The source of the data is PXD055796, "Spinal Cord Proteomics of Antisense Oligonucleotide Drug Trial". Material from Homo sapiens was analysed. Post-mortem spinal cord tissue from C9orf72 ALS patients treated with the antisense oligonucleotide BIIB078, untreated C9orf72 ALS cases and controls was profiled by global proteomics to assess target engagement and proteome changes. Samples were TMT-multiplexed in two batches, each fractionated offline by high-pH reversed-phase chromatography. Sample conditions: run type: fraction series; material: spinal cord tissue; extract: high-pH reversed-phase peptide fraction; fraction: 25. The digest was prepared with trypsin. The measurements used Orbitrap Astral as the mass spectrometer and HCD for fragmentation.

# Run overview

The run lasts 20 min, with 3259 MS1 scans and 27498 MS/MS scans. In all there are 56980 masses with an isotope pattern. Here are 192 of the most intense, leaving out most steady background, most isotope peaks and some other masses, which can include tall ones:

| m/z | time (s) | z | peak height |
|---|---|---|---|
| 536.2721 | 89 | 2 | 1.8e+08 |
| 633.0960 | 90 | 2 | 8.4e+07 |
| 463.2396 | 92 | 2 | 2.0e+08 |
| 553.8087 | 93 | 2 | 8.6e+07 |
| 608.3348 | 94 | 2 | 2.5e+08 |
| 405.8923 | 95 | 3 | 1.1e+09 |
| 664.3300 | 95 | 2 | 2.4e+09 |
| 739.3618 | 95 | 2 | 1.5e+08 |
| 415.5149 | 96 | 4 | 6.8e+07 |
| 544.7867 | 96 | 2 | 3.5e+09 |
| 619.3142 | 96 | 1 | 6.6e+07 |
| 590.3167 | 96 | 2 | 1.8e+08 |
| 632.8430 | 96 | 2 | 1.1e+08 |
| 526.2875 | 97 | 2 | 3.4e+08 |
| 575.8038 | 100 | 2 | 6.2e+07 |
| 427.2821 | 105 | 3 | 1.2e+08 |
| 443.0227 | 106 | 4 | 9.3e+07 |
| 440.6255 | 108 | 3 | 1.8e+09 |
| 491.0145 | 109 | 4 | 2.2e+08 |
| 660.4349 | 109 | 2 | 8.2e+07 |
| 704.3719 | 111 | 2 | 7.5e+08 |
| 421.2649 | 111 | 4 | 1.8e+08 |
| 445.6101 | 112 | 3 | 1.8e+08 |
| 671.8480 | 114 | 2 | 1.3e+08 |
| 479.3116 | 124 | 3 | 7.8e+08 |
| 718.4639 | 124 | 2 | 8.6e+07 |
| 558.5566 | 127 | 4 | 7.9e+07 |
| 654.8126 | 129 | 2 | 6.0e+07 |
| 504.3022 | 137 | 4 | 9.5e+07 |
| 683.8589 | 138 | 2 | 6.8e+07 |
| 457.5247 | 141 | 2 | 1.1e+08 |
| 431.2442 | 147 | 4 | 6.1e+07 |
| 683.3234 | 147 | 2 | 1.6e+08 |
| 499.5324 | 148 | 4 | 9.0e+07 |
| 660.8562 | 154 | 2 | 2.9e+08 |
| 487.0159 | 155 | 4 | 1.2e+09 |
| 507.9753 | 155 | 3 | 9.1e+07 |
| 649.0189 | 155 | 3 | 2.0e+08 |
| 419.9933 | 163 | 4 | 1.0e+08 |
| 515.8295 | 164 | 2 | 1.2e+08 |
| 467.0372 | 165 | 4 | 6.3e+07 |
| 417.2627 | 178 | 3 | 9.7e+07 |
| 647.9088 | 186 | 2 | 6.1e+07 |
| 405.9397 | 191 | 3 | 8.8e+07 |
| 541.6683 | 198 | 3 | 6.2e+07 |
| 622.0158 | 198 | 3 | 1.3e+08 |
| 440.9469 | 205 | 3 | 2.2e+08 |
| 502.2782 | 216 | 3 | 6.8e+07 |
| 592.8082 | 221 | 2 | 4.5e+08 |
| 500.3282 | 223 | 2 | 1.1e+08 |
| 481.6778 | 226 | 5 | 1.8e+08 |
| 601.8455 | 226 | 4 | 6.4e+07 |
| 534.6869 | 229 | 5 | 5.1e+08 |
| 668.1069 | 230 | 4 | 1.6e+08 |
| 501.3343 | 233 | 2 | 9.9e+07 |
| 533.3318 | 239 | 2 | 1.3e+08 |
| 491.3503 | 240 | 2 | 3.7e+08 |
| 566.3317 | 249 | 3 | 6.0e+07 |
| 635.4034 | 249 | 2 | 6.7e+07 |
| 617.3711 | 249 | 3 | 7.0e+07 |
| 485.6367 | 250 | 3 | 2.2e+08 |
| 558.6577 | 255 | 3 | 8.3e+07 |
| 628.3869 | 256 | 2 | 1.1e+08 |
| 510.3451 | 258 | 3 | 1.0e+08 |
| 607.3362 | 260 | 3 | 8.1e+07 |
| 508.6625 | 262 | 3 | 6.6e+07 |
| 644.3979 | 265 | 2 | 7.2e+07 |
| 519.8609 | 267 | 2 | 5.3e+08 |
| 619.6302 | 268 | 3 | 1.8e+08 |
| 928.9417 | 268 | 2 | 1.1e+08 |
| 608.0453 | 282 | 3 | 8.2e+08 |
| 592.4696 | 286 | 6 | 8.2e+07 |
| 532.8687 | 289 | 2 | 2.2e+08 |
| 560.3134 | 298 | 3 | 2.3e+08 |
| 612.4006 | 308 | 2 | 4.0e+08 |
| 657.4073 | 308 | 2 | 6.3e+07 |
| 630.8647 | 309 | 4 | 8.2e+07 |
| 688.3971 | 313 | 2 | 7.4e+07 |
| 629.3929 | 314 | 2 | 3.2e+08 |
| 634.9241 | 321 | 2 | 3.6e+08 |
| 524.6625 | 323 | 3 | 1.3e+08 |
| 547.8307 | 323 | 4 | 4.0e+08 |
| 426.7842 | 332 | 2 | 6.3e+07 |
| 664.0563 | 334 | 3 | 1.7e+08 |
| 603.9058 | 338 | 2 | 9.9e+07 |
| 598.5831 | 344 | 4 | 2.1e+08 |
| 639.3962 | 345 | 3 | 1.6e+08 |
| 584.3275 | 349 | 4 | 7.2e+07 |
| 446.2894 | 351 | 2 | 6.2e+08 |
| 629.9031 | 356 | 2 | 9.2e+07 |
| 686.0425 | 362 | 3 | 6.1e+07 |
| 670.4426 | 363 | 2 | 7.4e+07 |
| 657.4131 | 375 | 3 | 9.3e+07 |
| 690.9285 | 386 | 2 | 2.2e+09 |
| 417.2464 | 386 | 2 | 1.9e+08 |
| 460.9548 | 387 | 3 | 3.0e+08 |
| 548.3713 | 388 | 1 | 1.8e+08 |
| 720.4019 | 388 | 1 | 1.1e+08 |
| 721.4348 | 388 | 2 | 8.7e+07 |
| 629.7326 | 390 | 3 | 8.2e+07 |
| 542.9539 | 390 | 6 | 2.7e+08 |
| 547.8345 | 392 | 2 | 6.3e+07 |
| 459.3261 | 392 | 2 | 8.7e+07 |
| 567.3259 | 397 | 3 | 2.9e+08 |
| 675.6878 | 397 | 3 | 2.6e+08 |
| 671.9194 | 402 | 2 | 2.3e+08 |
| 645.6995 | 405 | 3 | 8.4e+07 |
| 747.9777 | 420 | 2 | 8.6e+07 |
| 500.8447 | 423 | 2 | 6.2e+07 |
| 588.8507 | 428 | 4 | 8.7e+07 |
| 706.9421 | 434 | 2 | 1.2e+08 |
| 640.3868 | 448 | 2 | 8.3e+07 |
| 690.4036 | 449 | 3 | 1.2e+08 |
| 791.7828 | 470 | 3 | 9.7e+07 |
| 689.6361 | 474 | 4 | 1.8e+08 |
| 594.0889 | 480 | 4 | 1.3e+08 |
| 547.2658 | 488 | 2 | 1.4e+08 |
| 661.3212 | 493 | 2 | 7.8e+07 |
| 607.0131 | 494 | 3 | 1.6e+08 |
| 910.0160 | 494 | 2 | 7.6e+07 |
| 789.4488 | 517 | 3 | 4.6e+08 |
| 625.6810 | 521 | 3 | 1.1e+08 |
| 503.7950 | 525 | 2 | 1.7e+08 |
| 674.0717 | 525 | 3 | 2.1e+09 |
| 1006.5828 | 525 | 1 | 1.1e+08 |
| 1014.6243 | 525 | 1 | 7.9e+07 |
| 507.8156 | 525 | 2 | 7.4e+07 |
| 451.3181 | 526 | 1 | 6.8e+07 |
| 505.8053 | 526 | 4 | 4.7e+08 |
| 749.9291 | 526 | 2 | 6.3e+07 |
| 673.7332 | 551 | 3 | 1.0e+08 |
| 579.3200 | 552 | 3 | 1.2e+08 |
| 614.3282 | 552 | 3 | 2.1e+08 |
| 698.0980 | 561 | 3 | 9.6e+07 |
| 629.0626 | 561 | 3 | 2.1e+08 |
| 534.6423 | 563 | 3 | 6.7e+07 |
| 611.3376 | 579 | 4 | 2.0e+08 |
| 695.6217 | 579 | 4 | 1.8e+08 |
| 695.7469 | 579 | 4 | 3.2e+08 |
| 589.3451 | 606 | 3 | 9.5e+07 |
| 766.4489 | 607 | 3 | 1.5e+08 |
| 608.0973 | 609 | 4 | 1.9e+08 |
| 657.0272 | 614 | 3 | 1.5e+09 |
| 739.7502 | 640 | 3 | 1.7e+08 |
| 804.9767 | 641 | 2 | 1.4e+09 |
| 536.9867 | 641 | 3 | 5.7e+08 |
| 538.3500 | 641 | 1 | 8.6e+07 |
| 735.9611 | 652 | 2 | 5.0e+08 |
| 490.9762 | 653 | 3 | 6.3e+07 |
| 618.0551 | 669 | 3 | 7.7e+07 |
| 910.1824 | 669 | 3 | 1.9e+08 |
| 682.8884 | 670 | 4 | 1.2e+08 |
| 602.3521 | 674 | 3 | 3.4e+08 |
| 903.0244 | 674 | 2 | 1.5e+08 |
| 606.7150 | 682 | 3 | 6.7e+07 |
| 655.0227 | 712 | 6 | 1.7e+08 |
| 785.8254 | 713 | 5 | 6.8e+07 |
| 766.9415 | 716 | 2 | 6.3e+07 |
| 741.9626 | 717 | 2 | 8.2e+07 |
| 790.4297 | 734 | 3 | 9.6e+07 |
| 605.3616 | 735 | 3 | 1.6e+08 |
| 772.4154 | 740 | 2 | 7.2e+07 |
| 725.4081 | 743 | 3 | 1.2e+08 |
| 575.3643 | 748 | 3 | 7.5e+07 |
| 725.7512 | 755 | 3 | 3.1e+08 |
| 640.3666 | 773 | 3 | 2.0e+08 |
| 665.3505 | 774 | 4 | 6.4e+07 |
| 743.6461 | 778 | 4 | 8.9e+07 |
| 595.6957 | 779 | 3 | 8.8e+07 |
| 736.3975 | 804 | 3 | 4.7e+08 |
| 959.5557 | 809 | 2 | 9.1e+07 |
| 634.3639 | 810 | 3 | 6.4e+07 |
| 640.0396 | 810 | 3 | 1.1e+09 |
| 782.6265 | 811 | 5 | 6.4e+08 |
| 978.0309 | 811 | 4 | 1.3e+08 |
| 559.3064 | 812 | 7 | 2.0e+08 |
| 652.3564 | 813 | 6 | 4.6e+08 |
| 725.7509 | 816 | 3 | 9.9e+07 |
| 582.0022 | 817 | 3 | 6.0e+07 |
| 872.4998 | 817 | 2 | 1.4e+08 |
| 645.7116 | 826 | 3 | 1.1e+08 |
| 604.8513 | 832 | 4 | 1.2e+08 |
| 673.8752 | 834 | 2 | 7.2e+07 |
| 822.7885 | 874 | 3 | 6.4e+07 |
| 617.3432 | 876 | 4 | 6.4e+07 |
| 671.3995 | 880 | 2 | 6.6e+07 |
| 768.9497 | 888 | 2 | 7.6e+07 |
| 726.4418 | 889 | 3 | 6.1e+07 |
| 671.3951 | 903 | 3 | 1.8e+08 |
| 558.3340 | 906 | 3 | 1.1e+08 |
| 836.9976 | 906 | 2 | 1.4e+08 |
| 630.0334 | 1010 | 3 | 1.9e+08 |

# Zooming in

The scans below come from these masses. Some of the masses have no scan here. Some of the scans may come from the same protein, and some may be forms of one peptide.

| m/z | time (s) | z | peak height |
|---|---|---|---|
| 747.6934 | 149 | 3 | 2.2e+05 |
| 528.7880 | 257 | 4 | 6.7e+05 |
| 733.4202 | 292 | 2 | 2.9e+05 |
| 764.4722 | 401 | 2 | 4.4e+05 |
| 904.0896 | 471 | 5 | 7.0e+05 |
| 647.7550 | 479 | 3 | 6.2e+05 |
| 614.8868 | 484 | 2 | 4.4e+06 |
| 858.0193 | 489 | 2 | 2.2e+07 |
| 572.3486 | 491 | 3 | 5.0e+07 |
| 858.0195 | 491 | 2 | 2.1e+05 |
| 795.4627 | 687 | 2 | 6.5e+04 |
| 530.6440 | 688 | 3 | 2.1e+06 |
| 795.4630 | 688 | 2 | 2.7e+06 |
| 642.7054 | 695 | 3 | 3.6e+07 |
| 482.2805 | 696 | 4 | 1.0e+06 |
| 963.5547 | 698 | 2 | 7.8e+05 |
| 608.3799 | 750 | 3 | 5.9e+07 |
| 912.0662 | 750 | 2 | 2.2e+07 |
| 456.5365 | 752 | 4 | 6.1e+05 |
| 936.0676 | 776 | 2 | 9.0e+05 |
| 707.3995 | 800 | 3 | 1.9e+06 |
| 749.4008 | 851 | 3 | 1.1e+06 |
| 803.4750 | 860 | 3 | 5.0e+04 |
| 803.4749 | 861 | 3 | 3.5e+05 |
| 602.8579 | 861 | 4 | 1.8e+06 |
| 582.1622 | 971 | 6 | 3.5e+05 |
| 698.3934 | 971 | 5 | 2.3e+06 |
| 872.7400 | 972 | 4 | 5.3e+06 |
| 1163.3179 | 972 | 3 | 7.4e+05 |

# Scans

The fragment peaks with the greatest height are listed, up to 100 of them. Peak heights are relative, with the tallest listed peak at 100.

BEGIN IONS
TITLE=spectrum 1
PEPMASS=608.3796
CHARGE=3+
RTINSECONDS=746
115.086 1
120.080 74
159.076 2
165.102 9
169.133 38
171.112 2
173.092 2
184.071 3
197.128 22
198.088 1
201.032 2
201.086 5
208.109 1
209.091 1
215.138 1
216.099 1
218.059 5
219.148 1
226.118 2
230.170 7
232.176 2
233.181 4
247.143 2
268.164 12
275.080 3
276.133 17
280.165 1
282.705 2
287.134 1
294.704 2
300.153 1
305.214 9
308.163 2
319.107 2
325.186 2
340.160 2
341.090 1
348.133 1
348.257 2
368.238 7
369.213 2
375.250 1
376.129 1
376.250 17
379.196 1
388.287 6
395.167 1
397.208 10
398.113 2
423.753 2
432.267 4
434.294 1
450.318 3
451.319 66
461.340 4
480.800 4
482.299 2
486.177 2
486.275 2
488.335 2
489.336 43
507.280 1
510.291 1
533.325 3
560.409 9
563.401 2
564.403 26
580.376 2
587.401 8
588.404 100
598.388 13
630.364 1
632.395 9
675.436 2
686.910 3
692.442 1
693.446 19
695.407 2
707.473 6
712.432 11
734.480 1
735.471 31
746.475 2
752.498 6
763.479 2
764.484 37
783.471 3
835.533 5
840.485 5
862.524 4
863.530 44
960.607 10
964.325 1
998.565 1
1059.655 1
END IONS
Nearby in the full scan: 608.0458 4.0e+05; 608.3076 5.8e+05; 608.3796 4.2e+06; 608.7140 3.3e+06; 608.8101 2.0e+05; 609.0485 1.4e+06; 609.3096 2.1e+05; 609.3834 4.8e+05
Marked peaks: 588.404 [b3]; 120.080 [imm(F)]; 451.319 [y1]; 863.530 [b5]; 489.336 [b2]; 169.133 [int(PV-CO)]; 764.484 [y4]; 735.471 [b4]; 564.403 [y2]; 197.128 [int(PV)]; 693.446 [y3]; 276.133 [int(FQ)]; 376.250 [b1]; 268.164 [int(PVA)]; 960.607 [y6]; 397.208 [int(PVAE)]; 560.409 [a3]; 305.214 [whole tag]; 707.473 [a4]; 835.533 [a5]; 201.086 [int(AE)]; 461.340 [a2]; 675.436 [y3-H2O]; 171.112 [int(VA)]; 173.092 [int(AE-CO)]; 348.257 [a1]; 282.705 [y2 2+]; 226.118 [int(QP)]; 247.143 [int(VF)]; 746.475 [y4-H2O]; 325.186 [int(QPV)]; 219.148 [int(VF-CO)]; 300.153 [int(VAE)]; 510.291 [int(PVAEL)]; 434.294 [y1-NH3]; 1059.655 [b7]
Rank 1: (+304.21)-ALVFQPVAELK(+304.21), 0.99
From: ATP-dependent 6-phosphofructokinase, muscle type (PFKM, P08237)

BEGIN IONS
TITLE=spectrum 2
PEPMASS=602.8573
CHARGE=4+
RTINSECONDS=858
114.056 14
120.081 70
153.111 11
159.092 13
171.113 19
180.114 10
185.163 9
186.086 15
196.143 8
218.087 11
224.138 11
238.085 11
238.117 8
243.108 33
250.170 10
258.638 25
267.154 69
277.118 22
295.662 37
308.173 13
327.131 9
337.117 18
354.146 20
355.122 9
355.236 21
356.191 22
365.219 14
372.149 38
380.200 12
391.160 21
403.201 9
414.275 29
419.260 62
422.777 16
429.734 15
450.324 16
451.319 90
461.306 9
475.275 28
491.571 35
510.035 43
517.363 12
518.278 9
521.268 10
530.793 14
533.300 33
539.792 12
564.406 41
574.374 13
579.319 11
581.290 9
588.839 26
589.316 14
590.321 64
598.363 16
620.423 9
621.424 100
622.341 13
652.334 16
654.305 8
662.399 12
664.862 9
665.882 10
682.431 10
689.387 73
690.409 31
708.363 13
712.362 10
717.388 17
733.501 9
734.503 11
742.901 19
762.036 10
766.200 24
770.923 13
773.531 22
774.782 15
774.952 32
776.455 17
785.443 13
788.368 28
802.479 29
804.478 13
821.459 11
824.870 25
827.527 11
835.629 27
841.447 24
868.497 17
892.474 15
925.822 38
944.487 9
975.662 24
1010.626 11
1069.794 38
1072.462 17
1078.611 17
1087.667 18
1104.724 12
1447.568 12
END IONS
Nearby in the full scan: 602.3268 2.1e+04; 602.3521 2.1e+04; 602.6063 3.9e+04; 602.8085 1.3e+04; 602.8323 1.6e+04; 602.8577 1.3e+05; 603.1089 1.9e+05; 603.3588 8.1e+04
Marked peaks: 621.424 [y3]; 451.319 [y1]; 689.387 [b4]; 120.081 [imm(F)]; 590.321 [b3]; 419.260 [b1]; 564.406 [y2]; 372.149 [int(ENQ)]; 533.300 [b2]; 802.479 [b5]; 975.662 [y6]; 356.191 [int(NQL)]; 391.160 [int(FEN)]; 355.236 [int(QLL)]; 598.363 [parent-H2O 4+]; 785.443 [b5-NH3]; 734.503 [y4]
Rank 1: (+304.21)-NNGVLFENQLLQIGLK(+304.21), 0.99
From: AP-2 complex subunit alpha-2 (AP2A2, O94973)

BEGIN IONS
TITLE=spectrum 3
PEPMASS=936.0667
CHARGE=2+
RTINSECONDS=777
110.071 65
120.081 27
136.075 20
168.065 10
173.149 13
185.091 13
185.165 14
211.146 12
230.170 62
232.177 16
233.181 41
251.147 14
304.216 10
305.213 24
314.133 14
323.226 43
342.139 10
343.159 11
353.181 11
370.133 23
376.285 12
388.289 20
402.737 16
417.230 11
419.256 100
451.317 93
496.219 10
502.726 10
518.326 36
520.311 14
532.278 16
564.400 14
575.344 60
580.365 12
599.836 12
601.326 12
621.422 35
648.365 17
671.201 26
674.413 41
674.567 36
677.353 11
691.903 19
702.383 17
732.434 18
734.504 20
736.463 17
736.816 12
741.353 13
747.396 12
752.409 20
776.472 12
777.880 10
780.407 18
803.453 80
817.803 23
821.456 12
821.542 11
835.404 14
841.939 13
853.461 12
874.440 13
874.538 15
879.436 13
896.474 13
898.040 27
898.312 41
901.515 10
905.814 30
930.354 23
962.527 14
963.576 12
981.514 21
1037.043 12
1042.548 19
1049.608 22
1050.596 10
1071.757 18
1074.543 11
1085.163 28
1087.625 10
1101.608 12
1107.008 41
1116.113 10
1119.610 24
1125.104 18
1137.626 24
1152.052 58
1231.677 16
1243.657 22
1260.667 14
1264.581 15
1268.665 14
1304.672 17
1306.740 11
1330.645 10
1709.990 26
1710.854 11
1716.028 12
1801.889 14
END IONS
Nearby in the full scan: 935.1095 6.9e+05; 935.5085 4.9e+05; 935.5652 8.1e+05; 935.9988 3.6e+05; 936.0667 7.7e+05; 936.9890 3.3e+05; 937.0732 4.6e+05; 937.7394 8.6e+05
Marked peaks: 419.256 [b1]; 451.317 [y1]; 803.453 [b5]; 575.344 [b3]; 674.413 [b4]; 518.326 [b2]; 621.422 [y3]; 120.081 [imm(F)]; 305.213 [whole tag]; 1119.610 [b8-NH3]; 1049.608 [b7]; 734.504 [y4]; 1231.677 [b9-H2O]; 564.400 [y2]; 821.542 [y5]; 1306.740 [b10]
Rank 1: (+304.21)-NVGVEVFSLGIK(+304.21) via the M+1 peak, 0.99
From: Collagen alpha-1(XII) chain (COL12A1, Q99715)

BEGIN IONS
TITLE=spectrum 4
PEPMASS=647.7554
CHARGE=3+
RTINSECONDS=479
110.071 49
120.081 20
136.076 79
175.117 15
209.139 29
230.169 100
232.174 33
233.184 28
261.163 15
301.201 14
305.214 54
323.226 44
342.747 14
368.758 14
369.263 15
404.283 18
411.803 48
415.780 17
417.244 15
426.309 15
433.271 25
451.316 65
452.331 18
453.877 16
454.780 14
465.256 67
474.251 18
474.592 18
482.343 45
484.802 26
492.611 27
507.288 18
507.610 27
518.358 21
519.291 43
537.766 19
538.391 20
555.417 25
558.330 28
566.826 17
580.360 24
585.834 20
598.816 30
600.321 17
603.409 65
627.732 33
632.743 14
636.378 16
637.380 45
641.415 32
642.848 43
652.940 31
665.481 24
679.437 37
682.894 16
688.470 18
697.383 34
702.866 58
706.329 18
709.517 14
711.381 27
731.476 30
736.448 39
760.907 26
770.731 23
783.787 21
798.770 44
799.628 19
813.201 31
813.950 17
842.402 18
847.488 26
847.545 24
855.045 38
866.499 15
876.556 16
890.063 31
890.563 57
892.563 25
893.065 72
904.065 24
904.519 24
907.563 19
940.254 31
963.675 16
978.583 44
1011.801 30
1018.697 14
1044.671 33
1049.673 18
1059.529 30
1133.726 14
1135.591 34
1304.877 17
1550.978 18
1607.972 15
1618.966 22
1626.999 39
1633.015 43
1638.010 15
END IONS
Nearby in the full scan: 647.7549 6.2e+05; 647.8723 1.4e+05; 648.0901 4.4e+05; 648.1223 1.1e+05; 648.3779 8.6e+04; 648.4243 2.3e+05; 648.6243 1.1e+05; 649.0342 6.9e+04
Marked peaks: 451.316 [y1]; 603.409 [b5 2+]; 305.214 [whole tag]; 482.343 [b3 2+]; 637.380 [y3]; 978.583 [y6]; 736.448 [y4]; 652.940 [b6 2+]; 847.488 [y5-H2O]; 580.360 [y2]; 1304.877 [b6]; 963.675 [b3]; 369.263 [b1 2+]; 709.517 [a1]
Rank 1: (+304.21)-K(+304.21)LILEVGEK(+304.21), 0.99
From: E3 ubiquitin-protein ligase TRIM4 (TRIM4, Q9C037)

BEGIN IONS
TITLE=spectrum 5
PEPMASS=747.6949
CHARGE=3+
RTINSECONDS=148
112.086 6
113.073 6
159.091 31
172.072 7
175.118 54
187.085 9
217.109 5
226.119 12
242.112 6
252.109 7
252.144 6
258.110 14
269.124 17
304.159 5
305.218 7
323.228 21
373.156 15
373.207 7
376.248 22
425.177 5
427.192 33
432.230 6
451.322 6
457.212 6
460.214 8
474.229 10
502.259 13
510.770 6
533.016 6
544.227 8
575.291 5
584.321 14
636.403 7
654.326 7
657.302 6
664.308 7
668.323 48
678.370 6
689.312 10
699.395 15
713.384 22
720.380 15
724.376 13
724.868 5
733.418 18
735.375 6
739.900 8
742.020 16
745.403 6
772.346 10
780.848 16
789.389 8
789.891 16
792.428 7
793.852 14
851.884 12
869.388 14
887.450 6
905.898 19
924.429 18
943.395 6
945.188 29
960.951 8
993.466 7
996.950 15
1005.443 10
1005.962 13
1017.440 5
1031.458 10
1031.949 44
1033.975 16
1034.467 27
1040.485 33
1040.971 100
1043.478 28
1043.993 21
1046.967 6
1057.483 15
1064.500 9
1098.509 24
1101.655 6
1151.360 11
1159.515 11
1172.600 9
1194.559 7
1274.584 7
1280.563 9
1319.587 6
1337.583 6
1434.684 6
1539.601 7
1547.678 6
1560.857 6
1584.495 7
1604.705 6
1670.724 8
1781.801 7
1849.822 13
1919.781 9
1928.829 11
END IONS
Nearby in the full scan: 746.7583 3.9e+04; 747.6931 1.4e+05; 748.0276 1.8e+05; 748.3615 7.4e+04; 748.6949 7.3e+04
Marked peaks: 175.118 [y1]; 668.323 [b10 2+]; 159.091 [imm(W)]; 1034.467 [b16 2+ isotope]; 376.248 [b1]; 742.020 [parent-NH3 3+]; 1033.975 [b16 2+]; 1064.500 [y9]; 1280.563 [y11]; 960.951 [b15-NH3 2+]; 789.389 [b12 2+]; 460.214 [y4-H2O]; 993.466 [y8]; 664.308 [y5]; 1337.583 [y12]; 457.212 [int(QRDG)]; 887.450 [b5-NH3]; 1319.587 [y12-H2O]; 112.086 [imm(R-NH3)]; 724.868 [b11 2+]; 304.159 [y2]
Rank 1: (+304.21)-AEQRDGSEASLEWSSER, 0.99
From: Laminin subunit gamma-1 (LAMC1, P11047)

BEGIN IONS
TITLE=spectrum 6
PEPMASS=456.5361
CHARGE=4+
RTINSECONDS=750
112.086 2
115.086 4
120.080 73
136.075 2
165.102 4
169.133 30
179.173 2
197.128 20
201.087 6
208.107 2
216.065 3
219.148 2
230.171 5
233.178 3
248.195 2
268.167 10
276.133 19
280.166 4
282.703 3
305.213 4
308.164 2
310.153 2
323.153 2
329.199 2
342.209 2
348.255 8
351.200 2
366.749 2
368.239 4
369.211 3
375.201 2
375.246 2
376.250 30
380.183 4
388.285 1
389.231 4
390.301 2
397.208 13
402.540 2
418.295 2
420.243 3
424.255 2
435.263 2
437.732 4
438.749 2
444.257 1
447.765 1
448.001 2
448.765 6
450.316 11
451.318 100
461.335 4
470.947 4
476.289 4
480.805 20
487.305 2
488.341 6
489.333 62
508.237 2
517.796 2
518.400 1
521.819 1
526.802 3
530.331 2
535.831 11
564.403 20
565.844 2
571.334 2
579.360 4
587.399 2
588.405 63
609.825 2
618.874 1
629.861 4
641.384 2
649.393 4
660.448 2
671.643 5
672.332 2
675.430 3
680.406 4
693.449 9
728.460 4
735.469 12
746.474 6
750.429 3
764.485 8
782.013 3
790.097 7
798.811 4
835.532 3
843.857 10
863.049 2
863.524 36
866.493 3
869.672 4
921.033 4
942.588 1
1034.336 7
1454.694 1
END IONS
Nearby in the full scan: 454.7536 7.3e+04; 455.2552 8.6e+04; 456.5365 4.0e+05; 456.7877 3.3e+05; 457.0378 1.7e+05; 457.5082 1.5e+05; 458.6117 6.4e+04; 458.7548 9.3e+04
The same neutral mass as scan 1, in a different charge state and at about the same time. Recurring here: that scan's b3, b4, b5, y1, y2, y2 2+, y3 and y4.
Marked peaks: 451.318 [y1]; 120.080 [imm(F)]; 588.405 [b3]; 489.333 [b2]; 863.524 [b5]; 169.133 [int(PV-CO)]; 376.250 [b1]; 564.403 [y2]; 480.805 [y6 2+]; 197.128 [int(PV)]; 276.133 [int(FQ)]; 397.208 [int(PVAE)]; 735.469 [b4]; 535.831 [y7-H2O 2+]; 268.167 [int(PVA)]; 693.449 [y3]; 348.255 [a1]; 764.485 [y4]; 201.087 [int(AE)]; 746.474 [y4-H2O]; 305.213 [whole tag]; 461.335 [a2]; 282.703 [y2 2+]; 835.532 [a5]; 675.430 [y3-H2O]; 375.201 [int(VFQ)]
Rank 1: (+304.21)-ALVFQPVAELK(+304.21), 0.99
From: ATP-dependent 6-phosphofructokinase, muscle type (PFKM, P08237)

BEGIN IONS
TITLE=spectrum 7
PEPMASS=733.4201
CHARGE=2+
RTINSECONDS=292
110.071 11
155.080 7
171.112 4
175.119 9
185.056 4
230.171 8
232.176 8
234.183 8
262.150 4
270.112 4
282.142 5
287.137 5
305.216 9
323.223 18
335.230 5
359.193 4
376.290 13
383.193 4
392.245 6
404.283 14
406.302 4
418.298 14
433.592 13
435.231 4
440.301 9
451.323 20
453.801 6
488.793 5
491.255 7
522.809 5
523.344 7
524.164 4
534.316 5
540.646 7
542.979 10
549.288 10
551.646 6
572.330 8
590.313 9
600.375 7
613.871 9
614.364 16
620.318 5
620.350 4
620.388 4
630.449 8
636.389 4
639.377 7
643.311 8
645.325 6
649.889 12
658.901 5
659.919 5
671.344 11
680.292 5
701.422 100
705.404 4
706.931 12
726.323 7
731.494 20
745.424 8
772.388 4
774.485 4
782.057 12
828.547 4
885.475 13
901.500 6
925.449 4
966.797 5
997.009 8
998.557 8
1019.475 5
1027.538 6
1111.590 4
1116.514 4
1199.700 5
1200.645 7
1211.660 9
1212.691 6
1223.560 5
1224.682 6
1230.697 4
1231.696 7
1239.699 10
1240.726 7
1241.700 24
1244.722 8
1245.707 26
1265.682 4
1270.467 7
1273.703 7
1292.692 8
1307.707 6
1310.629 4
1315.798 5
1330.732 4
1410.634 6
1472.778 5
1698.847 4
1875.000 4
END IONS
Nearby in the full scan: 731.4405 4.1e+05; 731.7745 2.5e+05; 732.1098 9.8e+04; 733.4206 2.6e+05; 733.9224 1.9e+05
Marked peaks: 701.422 [parent-CH4SO 2+]; 731.494 [b4]; 404.283 [b1]; 885.475 [y9-CH4SO]; 376.290 [a1]; 671.344 [y7-CH4SO]; 305.216 [whole tag]; 175.119 [y1]; 998.557 [y10-CH4SO]; 630.449 [b3]; 491.255 [y5]; 1273.703 [b10-H2O]; 262.150 [y2]; 772.388 [y8-CH4SO]; 828.547 [b5]
Rank 1: (+304.21)-VILTPM(+15.99)TAGSR, 0.90
From: Collagen alpha-1(XII) chain (COL12A1, Q99715)

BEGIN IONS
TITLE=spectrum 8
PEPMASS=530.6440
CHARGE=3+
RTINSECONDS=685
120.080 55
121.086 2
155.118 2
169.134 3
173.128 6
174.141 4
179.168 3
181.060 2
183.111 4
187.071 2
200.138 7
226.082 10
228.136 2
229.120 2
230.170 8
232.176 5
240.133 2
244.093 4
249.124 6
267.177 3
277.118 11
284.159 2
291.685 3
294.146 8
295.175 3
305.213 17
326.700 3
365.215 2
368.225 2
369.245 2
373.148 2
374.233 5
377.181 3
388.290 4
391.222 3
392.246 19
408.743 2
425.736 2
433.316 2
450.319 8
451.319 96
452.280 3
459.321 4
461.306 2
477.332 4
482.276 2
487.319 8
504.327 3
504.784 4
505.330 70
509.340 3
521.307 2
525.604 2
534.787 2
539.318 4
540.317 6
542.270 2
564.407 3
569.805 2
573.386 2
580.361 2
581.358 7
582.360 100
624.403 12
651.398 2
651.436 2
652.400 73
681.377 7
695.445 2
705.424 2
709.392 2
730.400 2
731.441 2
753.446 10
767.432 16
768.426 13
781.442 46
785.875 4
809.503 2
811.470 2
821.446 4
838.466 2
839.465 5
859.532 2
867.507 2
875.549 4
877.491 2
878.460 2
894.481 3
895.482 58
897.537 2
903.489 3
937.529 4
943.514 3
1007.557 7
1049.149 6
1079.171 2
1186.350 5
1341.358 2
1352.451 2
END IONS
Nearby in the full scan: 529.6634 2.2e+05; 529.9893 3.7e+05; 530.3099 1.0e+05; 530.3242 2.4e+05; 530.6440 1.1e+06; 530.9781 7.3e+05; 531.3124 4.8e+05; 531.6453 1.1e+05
Marked peaks: 582.360 [y2]; 451.319 [y1]; 652.400 [b3]; 505.330 [b2]; 895.482 [b5]; 120.080 [imm(F)]; 781.442 [b4]; 392.246 [b1]; 305.213 [whole tag]; 624.403 [a3]; 277.118 [int(FE)]; 226.082 [int(EN-H2O)]; 753.446 [a4]; 487.319 [b2-H2O]; 200.138 [int(NL-CO)]; 249.124 [int(FE-CO)]; 244.093 [int(EN)]; 477.332 [a2]; 291.685 [y2 2+]; 534.787 [y6-NH3 2+]; 228.136 [int(NL)]; 695.445 [y3]; 878.460 [b5-NH3]
Rank 1: (+304.21)-SIFENLMK(+304.21), 0.99
From: Phosphatidylinositol-3,5-bisphosphate 3-phosphatase MTMR2 (MTMR2, Q13614)

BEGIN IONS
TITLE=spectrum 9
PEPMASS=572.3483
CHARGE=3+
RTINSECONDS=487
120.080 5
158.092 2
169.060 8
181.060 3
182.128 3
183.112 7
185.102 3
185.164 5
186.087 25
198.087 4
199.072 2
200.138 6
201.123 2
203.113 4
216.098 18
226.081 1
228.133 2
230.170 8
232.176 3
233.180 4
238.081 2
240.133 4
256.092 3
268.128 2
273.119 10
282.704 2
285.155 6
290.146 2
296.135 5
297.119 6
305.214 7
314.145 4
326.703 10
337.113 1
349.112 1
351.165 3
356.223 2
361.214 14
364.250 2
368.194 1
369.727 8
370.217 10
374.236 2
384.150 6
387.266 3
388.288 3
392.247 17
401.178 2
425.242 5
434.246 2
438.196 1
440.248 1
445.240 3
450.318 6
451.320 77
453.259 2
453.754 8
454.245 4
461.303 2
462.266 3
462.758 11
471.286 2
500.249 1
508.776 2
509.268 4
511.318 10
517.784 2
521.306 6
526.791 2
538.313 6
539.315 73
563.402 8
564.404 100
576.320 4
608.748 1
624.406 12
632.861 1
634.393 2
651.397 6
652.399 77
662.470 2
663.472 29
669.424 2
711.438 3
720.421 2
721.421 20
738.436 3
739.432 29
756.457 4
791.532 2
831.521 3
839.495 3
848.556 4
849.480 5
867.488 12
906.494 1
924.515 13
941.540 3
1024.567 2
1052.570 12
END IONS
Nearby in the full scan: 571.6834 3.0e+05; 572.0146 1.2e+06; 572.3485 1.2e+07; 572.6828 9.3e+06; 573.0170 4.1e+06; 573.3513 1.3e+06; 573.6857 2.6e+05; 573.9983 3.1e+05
Marked peaks: 564.404 [y2]; 652.399 [b3]; 451.320 [y1]; 539.315 [b2]; 739.432 [b4]; 663.472 [y3]; 186.087 [int(QG)]; 721.421 [b4-H2O]; 216.098 [int(SQ)]; 392.247 [b1]; 924.515 [b6]; 624.406 [a3]; 1052.570 [b7]; 867.488 [b5]; 511.318 [a2]; 273.119 [int(SQG)]; 183.112 [int(LS-H2O)]; 305.214 [whole tag]; 521.306 [b2-H2O]; 285.155 [int(GQV)]; 200.138 [int(QV-CO)]; 849.480 [b5-H2O]; 120.080 [imm(F)]; 314.145 [int(QGQ)]; 848.556 [y5]; 198.087 [int(SQ-H2O)]; 711.438 [a4]; 839.495 [a5]; 831.521 [y5-NH3]; 158.092 [int(QG-CO)]; 228.133 [int(QV)]; 282.704 [y2 2+]; 791.532 [y4]; 201.123 [int(LS)]; 634.393 [b3-H2O]; 364.250 [a1]; 401.178 [int(SQGQ)]; 906.494 [b6-H2O]
Rank 1: (+304.21)-SFLSQGQVLK(+304.21), 0.99
From: ATP synthase peripheral stalk subunit OSCP, mitochondrial (ATP5PO, P48047)

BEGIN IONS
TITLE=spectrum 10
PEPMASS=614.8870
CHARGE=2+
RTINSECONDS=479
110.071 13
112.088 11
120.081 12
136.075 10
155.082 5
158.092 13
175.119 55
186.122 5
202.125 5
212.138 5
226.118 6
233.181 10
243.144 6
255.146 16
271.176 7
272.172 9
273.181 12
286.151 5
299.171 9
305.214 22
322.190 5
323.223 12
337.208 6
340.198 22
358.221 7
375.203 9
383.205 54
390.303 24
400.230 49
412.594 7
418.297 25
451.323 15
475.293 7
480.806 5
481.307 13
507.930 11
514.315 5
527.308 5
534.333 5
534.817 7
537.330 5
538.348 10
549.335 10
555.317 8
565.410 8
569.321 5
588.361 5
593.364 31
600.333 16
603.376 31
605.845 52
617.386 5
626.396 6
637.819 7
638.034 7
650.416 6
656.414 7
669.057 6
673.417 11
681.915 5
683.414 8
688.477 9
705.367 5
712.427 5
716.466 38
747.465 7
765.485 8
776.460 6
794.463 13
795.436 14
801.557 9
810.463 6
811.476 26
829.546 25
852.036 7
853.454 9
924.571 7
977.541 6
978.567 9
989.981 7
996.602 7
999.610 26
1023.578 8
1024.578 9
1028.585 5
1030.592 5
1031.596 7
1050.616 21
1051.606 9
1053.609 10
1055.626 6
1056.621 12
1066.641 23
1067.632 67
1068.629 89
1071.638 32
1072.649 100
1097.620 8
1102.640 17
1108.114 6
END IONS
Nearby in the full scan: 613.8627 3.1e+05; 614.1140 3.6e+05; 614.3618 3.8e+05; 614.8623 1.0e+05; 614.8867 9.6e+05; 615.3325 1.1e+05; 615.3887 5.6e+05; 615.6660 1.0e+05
Marked peaks: 175.119 [y1]; 383.205 [y4-NH3]; 400.230 [y4]; 716.466 [b4]; 603.376 [b3]; 811.476 [y8]; 829.546 [b5]; 418.297 [b1]; 390.303 [a1]; 305.214 [whole tag]; 158.092 [y1-NH3]; 112.088 [imm(R-NH3)]; 299.171 [int(QGL)]; 683.414 [y7]; 626.396 [y6]; 226.118 [int(PGA)]; 286.151 [y3-NH3]
Rank 1: (+304.21)-LQGLIPGAR, 0.99
From: Tenascin-X (TNXB, P22105)

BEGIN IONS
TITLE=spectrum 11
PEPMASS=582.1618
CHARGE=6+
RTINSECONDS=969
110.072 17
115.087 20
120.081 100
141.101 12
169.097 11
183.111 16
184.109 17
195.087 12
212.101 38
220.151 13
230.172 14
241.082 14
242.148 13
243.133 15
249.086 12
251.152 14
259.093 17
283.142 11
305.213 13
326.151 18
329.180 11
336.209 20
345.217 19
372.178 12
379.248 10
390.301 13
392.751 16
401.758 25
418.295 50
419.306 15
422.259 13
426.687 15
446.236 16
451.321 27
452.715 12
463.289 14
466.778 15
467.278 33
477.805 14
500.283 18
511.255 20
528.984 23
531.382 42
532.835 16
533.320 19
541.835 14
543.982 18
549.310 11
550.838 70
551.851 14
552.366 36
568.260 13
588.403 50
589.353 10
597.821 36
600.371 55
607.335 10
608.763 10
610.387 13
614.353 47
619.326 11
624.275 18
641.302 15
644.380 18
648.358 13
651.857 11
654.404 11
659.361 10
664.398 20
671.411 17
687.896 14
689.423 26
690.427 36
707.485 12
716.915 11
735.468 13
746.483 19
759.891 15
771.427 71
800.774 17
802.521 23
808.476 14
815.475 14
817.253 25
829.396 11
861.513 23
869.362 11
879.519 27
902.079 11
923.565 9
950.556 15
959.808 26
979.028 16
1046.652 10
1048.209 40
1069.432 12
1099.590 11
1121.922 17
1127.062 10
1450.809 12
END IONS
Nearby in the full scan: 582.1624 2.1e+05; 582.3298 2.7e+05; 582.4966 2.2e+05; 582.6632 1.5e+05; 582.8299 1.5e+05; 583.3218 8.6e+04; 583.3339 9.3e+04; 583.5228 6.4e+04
Marked peaks: 120.081 [imm(F)]; 550.838 [y8 2+]; 600.371 [y9 2+]; 588.403 [b3]; 418.295 [b1]; 531.382 [b2]; 552.366 [y2]; 879.519 [b6]; 451.321 [y1]; 689.423 [y3]; 401.758 [y4 2+]; 802.521 [y4]; 861.513 [b6-H2O]; 336.209 [y3-H2O 2+]; 345.217 [y3 2+]; 671.411 [y3-H2O]; 110.072 [imm(H)]; 392.751 [y4-H2O 2+]; 950.556 [b7]; 641.302 [int(PNPANF)]; 541.835 [y8-H2O 2+]; 477.805 [y6-H2O 2+]; 305.213 [whole tag]; 735.468 [b4]; 390.301 [a1]; 242.148 [int(AGI)]; 372.178 [int(LEE)]; 329.180 [int(GSAL)]
Rank 1: (+304.21)-IIGFGSALLEEVDPNPANFVGAGIIHTK(+304.21), 0.90
From: AP-2 complex subunit alpha-2 (AP2A2, O94973)

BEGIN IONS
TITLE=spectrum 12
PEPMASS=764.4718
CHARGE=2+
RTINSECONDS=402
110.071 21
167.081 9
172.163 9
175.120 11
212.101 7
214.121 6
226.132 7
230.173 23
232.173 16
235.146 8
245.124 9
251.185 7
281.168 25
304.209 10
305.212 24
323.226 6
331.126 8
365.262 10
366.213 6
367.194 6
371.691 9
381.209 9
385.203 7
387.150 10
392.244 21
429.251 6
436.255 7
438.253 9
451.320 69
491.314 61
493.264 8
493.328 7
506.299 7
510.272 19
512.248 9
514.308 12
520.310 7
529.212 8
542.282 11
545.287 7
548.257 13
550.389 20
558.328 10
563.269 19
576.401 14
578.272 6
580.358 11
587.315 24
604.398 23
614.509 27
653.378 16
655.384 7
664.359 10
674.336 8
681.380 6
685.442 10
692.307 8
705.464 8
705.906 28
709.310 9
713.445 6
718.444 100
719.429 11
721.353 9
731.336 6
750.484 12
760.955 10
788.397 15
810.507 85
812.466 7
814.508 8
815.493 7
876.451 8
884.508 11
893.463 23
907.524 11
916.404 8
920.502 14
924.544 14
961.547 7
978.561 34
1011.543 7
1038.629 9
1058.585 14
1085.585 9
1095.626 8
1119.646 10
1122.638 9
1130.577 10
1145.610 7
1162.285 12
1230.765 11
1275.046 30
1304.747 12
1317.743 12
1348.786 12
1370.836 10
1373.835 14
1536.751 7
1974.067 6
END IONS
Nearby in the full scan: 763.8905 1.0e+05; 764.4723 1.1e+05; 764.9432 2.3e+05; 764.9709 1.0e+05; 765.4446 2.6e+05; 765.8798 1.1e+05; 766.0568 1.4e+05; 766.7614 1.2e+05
Marked peaks: 718.444 [b4]; 810.507 [y4]; 451.320 [y1]; 491.314 [b2]; 978.561 [b6]; 305.212 [whole tag]; 604.398 [b3]; 392.244 [b1]; 550.389 [y2]; 924.544 [y5]; 576.401 [a3]; 907.524 [y5-NH3]; 815.493 [b5]; 961.547 [b6-NH3]; 713.445 [y3]
Rank 1: (+304.21)-SVLNPYVK(+304.21), 0.99
From: ATP synthase peripheral stalk subunit OSCP, mitochondrial (ATP5PO, P48047)

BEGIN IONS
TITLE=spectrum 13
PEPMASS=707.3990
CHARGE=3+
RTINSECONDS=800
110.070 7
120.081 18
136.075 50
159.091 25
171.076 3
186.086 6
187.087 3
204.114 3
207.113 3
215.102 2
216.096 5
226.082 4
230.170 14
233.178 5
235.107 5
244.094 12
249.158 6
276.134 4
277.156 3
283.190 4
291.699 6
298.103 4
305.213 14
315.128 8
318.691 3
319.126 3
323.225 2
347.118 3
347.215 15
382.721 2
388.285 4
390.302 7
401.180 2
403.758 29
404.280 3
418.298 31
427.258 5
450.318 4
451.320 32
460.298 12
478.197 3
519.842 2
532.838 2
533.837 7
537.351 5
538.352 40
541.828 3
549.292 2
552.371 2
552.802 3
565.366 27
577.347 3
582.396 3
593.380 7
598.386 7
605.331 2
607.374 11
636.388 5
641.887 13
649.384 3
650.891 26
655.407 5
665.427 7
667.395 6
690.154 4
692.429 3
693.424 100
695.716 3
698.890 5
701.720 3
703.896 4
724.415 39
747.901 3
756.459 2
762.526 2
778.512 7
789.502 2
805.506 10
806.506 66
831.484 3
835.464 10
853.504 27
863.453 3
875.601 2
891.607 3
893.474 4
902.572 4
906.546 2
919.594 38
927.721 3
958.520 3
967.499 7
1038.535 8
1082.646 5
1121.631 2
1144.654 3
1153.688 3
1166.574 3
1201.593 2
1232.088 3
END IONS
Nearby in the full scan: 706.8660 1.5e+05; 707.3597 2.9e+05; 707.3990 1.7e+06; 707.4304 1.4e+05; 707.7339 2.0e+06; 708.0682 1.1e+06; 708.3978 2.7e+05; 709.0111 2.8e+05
Marked peaks: 693.424 [b3]; 806.506 [b4]; 136.075 [imm(Y)]; 538.352 [y2]; 724.415 [y4]; 919.594 [b5]; 451.320 [y1]; 418.298 [b1]; 565.366 [b2]; 120.081 [imm(F)]; 305.213 [whole tag]; 244.094 [int(NE)]; 1038.535 [y7]; 315.128 [int(ANE)]; 967.499 [y6]; 778.512 [a4]; 390.302 [a1]; 665.427 [a3]; 186.086 [int(AN)]; 249.158 [int(LY-CO)]; 667.395 [y3]; 235.107 [int(YA)]; 1082.646 [b6]; 216.096 [int(NE-CO)]; 276.134 [int(FQ)]; 226.082 [int(NE-H2O)]; 902.572 [b5-NH3]; 649.384 [y3-H2O]; 277.156 [int(LY)]; 207.113 [int(YA-CO)]; 701.720 [parent-NH3 3+]; 1153.688 [b7]; 1201.593 [y8]
Rank 1: (+304.21)-IFQILYANEGESK(+304.21), 0.99
From: Rho-associated protein kinase 2 (ROCK2, O75116)

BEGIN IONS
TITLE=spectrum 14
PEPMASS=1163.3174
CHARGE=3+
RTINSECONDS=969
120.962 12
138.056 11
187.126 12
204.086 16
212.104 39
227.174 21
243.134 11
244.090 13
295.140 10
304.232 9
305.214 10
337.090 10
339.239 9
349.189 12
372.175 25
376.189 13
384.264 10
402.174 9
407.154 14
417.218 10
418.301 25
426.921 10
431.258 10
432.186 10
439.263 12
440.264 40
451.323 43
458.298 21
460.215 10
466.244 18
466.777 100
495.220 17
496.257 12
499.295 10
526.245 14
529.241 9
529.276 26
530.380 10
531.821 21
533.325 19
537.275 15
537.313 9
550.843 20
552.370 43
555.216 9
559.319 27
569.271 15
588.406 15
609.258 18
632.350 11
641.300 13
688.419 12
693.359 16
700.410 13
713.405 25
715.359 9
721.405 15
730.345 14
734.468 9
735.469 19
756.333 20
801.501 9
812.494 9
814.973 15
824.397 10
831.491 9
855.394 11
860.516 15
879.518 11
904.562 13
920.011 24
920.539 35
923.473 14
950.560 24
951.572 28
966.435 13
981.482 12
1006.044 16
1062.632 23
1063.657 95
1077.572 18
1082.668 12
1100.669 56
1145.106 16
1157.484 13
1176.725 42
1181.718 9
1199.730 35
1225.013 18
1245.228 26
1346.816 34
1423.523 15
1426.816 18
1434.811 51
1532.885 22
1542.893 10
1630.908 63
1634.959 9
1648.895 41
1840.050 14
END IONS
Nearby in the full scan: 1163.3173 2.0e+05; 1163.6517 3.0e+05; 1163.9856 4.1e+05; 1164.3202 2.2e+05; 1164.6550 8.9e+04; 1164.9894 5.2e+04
Same neutral mass as scan 11, at another charge and at about the same time. The peaks in common include scan 11's b1, b3, b4, b6, b7, y1, y2 and y8 2+.
Marked peaks: 1063.657 [b8]; 1630.908 [b13-H2O]; 1100.669 [y8]; 1434.811 [b11]; 552.370 [y2]; 451.323 [y1]; 1176.725 [b9]; 1648.895 [b13]; 920.539 [y15 2+]; 1199.730 [y9]; 1346.816 [y10]; 529.276 [int(PANFV)]; 418.301 [b1]; 372.175 [int(LEE)]; 950.560 [b7]; 458.298 [y5 2+]; 550.843 [y8 2+]; 735.469 [b4]; 814.973 [y13 2+]; 588.406 [b3]; 1840.050 [y15]; 641.300 [int(PNPANF)]; 1082.668 [y8-H2O]; 879.518 [b6]; 305.214 [whole tag]; 1181.718 [y9-H2O]
Rank 1: (+304.21)-IIGFGSALLEEVDPNPANFVGAGIIHTK(+304.21), 0.99
From: AP-2 complex subunit alpha-2 (AP2A2, O94973)

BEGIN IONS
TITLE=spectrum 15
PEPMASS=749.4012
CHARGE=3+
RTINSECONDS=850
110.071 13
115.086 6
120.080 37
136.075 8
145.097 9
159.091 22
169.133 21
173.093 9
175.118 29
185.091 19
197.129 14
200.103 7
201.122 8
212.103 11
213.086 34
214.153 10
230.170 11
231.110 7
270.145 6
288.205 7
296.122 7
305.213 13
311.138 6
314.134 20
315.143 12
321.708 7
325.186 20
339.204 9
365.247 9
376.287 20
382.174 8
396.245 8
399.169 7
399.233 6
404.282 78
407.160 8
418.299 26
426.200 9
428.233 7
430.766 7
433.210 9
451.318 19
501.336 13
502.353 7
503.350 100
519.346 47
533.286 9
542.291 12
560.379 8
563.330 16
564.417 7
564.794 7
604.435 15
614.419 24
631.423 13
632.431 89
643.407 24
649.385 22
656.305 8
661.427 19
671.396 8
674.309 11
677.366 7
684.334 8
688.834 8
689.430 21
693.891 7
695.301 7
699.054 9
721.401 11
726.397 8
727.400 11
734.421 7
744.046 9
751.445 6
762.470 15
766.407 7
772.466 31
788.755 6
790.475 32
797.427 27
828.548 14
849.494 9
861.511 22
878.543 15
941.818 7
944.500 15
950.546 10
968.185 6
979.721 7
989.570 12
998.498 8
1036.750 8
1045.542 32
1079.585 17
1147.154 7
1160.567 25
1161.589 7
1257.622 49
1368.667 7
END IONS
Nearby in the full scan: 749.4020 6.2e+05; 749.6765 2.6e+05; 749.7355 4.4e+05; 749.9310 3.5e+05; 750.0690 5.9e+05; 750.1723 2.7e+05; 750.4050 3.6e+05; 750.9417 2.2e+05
Marked peaks: 503.350 [b2]; 404.282 [b1]; 1257.622 [y10]; 120.080 [imm(F)]; 213.086 [int(PD)]; 1045.542 [y8]; 790.475 [b4]; 772.466 [b4-H2O]; 175.118 [y1]; 797.427 [y6]; 1160.567 [y9]; 159.091 [imm(W)]; 861.511 [b5]; 689.430 [b3]; 314.134 [int(PDT)]; 376.287 [a1]; 185.091 [int(PD-CO)]; 661.427 [a3]; 563.330 [y4]; 944.500 [y7]; 305.213 [whole tag]; 989.570 [b6]; 173.093 [int(TA)]; 145.097 [int(TA-CO)]; 136.075 [imm(Y)]; 684.334 [y11-H2O 2+]; 726.397 [y5]; 382.174 [int(FAY)]; 200.103 [int(AQ)]; 695.301 [int(PDTFAY)]; 296.122 [int(PDT-H2O)]; 288.205 [y2]; 311.138 [int(YF)]; 399.233 [y3-NH3]
Rank 1: (+304.21)-VVWTAQPDTFAYFQLR, 0.99
From: Tenascin-X (TNXB, P22105)

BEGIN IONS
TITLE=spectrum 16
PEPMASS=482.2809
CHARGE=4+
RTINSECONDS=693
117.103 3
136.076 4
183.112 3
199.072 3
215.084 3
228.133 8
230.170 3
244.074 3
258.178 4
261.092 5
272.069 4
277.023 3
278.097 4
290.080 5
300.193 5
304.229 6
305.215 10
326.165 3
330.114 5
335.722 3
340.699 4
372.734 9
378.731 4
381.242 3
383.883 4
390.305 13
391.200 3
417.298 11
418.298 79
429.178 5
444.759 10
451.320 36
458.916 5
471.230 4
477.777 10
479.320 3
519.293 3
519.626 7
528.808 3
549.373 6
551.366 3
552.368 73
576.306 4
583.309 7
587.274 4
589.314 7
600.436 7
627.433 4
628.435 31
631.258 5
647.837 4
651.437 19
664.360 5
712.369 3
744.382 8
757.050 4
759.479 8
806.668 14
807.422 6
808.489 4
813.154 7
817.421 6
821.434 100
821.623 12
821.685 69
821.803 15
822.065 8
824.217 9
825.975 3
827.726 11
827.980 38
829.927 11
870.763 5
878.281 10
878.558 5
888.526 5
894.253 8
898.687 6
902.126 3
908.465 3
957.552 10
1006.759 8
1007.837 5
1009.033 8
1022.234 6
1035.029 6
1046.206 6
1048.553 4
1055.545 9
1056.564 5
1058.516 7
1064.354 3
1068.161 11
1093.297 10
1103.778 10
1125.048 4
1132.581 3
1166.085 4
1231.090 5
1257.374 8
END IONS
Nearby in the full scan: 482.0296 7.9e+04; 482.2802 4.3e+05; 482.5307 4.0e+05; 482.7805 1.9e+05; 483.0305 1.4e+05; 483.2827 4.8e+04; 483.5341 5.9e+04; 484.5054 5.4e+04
Marked peaks: 418.298 [b1]; 552.368 [y2]; 451.320 [y1]; 628.435 [b3]; 651.437 [y3]; 390.305 [a1]; 477.777 [parent-H2O 4+]; 305.215 [whole tag]; 759.479 [b4]; 600.436 [a3]; 878.558 [y5]; 631.258 [int(PLMEC(+57.02))]; 888.526 [b5]; 471.230 [int(PLME)]; 1048.553 [b6]; 381.242 [y4-H2O 2+]
Rank 1: (+304.21)-LPLMEC(+57.02)VQVTK(+304.21), 0.99
From: ATP-dependent 6-phosphofructokinase, muscle type (PFKM, P08237)

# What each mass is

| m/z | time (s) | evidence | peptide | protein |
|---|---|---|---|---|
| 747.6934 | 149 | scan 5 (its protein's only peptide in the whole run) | (+304.21)-AEQRDGSEASLEWSSER | LAMC1 (rests on one peptide) |
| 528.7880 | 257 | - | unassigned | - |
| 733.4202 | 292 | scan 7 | (+304.21)-VILTPM(+15.99)TAGSR | COL12A1 |
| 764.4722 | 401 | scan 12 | (+304.21)-SVLNPYVK(+304.21) | ATP5PO |
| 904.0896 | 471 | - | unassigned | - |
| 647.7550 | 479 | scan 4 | (+304.21)-K(+304.21)LILEVGEK(+304.21) | TRIM4 |
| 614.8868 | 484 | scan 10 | (+304.21)-LQGLIPGAR | TNXB |
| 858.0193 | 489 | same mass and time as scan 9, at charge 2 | (+304.21)-SFLSQGQVLK(+304.21) | ATP5PO |
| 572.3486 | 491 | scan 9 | (+304.21)-SFLSQGQVLK(+304.21) | ATP5PO |
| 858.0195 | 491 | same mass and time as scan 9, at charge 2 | (+304.21)-SFLSQGQVLK(+304.21) | ATP5PO |
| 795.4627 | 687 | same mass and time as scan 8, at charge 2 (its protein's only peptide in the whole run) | (+304.21)-SIFENLMK(+304.21) | MTMR2 (rests on one peptide) |
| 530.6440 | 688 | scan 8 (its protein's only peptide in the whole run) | (+304.21)-SIFENLMK(+304.21) | MTMR2 (rests on one peptide) |
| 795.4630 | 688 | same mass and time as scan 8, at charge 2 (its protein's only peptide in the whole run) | (+304.21)-SIFENLMK(+304.21) | MTMR2 (rests on one peptide) |
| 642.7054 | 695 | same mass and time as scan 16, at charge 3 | (+304.21)-LPLMEC(+57.02)VQVTK(+304.21) | PFKM |
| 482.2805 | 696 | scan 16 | (+304.21)-LPLMEC(+57.02)VQVTK(+304.21) | PFKM |
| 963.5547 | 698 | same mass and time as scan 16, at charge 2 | (+304.21)-LPLMEC(+57.02)VQVTK(+304.21) | PFKM |
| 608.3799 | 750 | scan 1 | (+304.21)-ALVFQPVAELK(+304.21) | PFKM |
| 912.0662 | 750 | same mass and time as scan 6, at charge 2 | (+304.21)-ALVFQPVAELK(+304.21) | PFKM |
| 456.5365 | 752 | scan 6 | (+304.21)-ALVFQPVAELK(+304.21) | PFKM |
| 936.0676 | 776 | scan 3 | (+304.21)-NVGVEVFSLGIK(+304.21) via the M+1 peak | COL12A1 |
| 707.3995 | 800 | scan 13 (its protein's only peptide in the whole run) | (+304.21)-IFQILYANEGESK(+304.21) | ROCK2 (rests on one peptide) |
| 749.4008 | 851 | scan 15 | (+304.21)-VVWTAQPDTFAYFQLR | TNXB |
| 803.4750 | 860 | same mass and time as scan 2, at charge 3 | (+304.21)-NNGVLFENQLLQIGLK(+304.21) | AP2A2 |
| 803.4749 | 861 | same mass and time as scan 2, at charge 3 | (+304.21)-NNGVLFENQLLQIGLK(+304.21) | AP2A2 |
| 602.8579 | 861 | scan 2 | (+304.21)-NNGVLFENQLLQIGLK(+304.21) | AP2A2 |
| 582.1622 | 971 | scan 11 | (+304.21)-IIGFGSALLEEVDPNPANFVGAGIIHTK(+304.21) | AP2A2 |
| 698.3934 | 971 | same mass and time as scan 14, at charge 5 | (+304.21)-IIGFGSALLEEVDPNPANFVGAGIIHTK(+304.21) | AP2A2 |
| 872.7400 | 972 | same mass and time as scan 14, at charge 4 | (+304.21)-IIGFGSALLEEVDPNPANFVGAGIIHTK(+304.21) | AP2A2 |
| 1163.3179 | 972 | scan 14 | (+304.21)-IIGFGSALLEEVDPNPANFVGAGIIHTK(+304.21) | AP2A2 |

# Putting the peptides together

- Scans 1, 6 and 16: 2 peptides of ATP-dependent 6-phosphofructokinase, muscle type (PFKM, P08237). These scans cover residues 346-356 and 717-727 of its 780 residues.
- Scans 2, 11 and 14: 2 peptides of AP-2 complex subunit alpha-2 (AP2A2, O94973). These scans cover residues 713-728 and 870-897 of its 939 residues.
- Scans 3 and 7: 2 peptides of Collagen alpha-1(XII) chain (COL12A1, Q99715). These scans cover residues 266-277 and 366-376 of its 3063 residues.
- Scans 9 and 12: 2 peptides of ATP synthase peripheral stalk subunit OSCP, mitochondrial (ATP5PO, P48047). These scans cover residues 77-84 and 163-172 of its 213 residues.
- Scans 10 and 15: 2 peptides of Tenascin-X (TNXB, P22105). These scans cover residues 979-994 and 3812-3820 of its 4244 residues.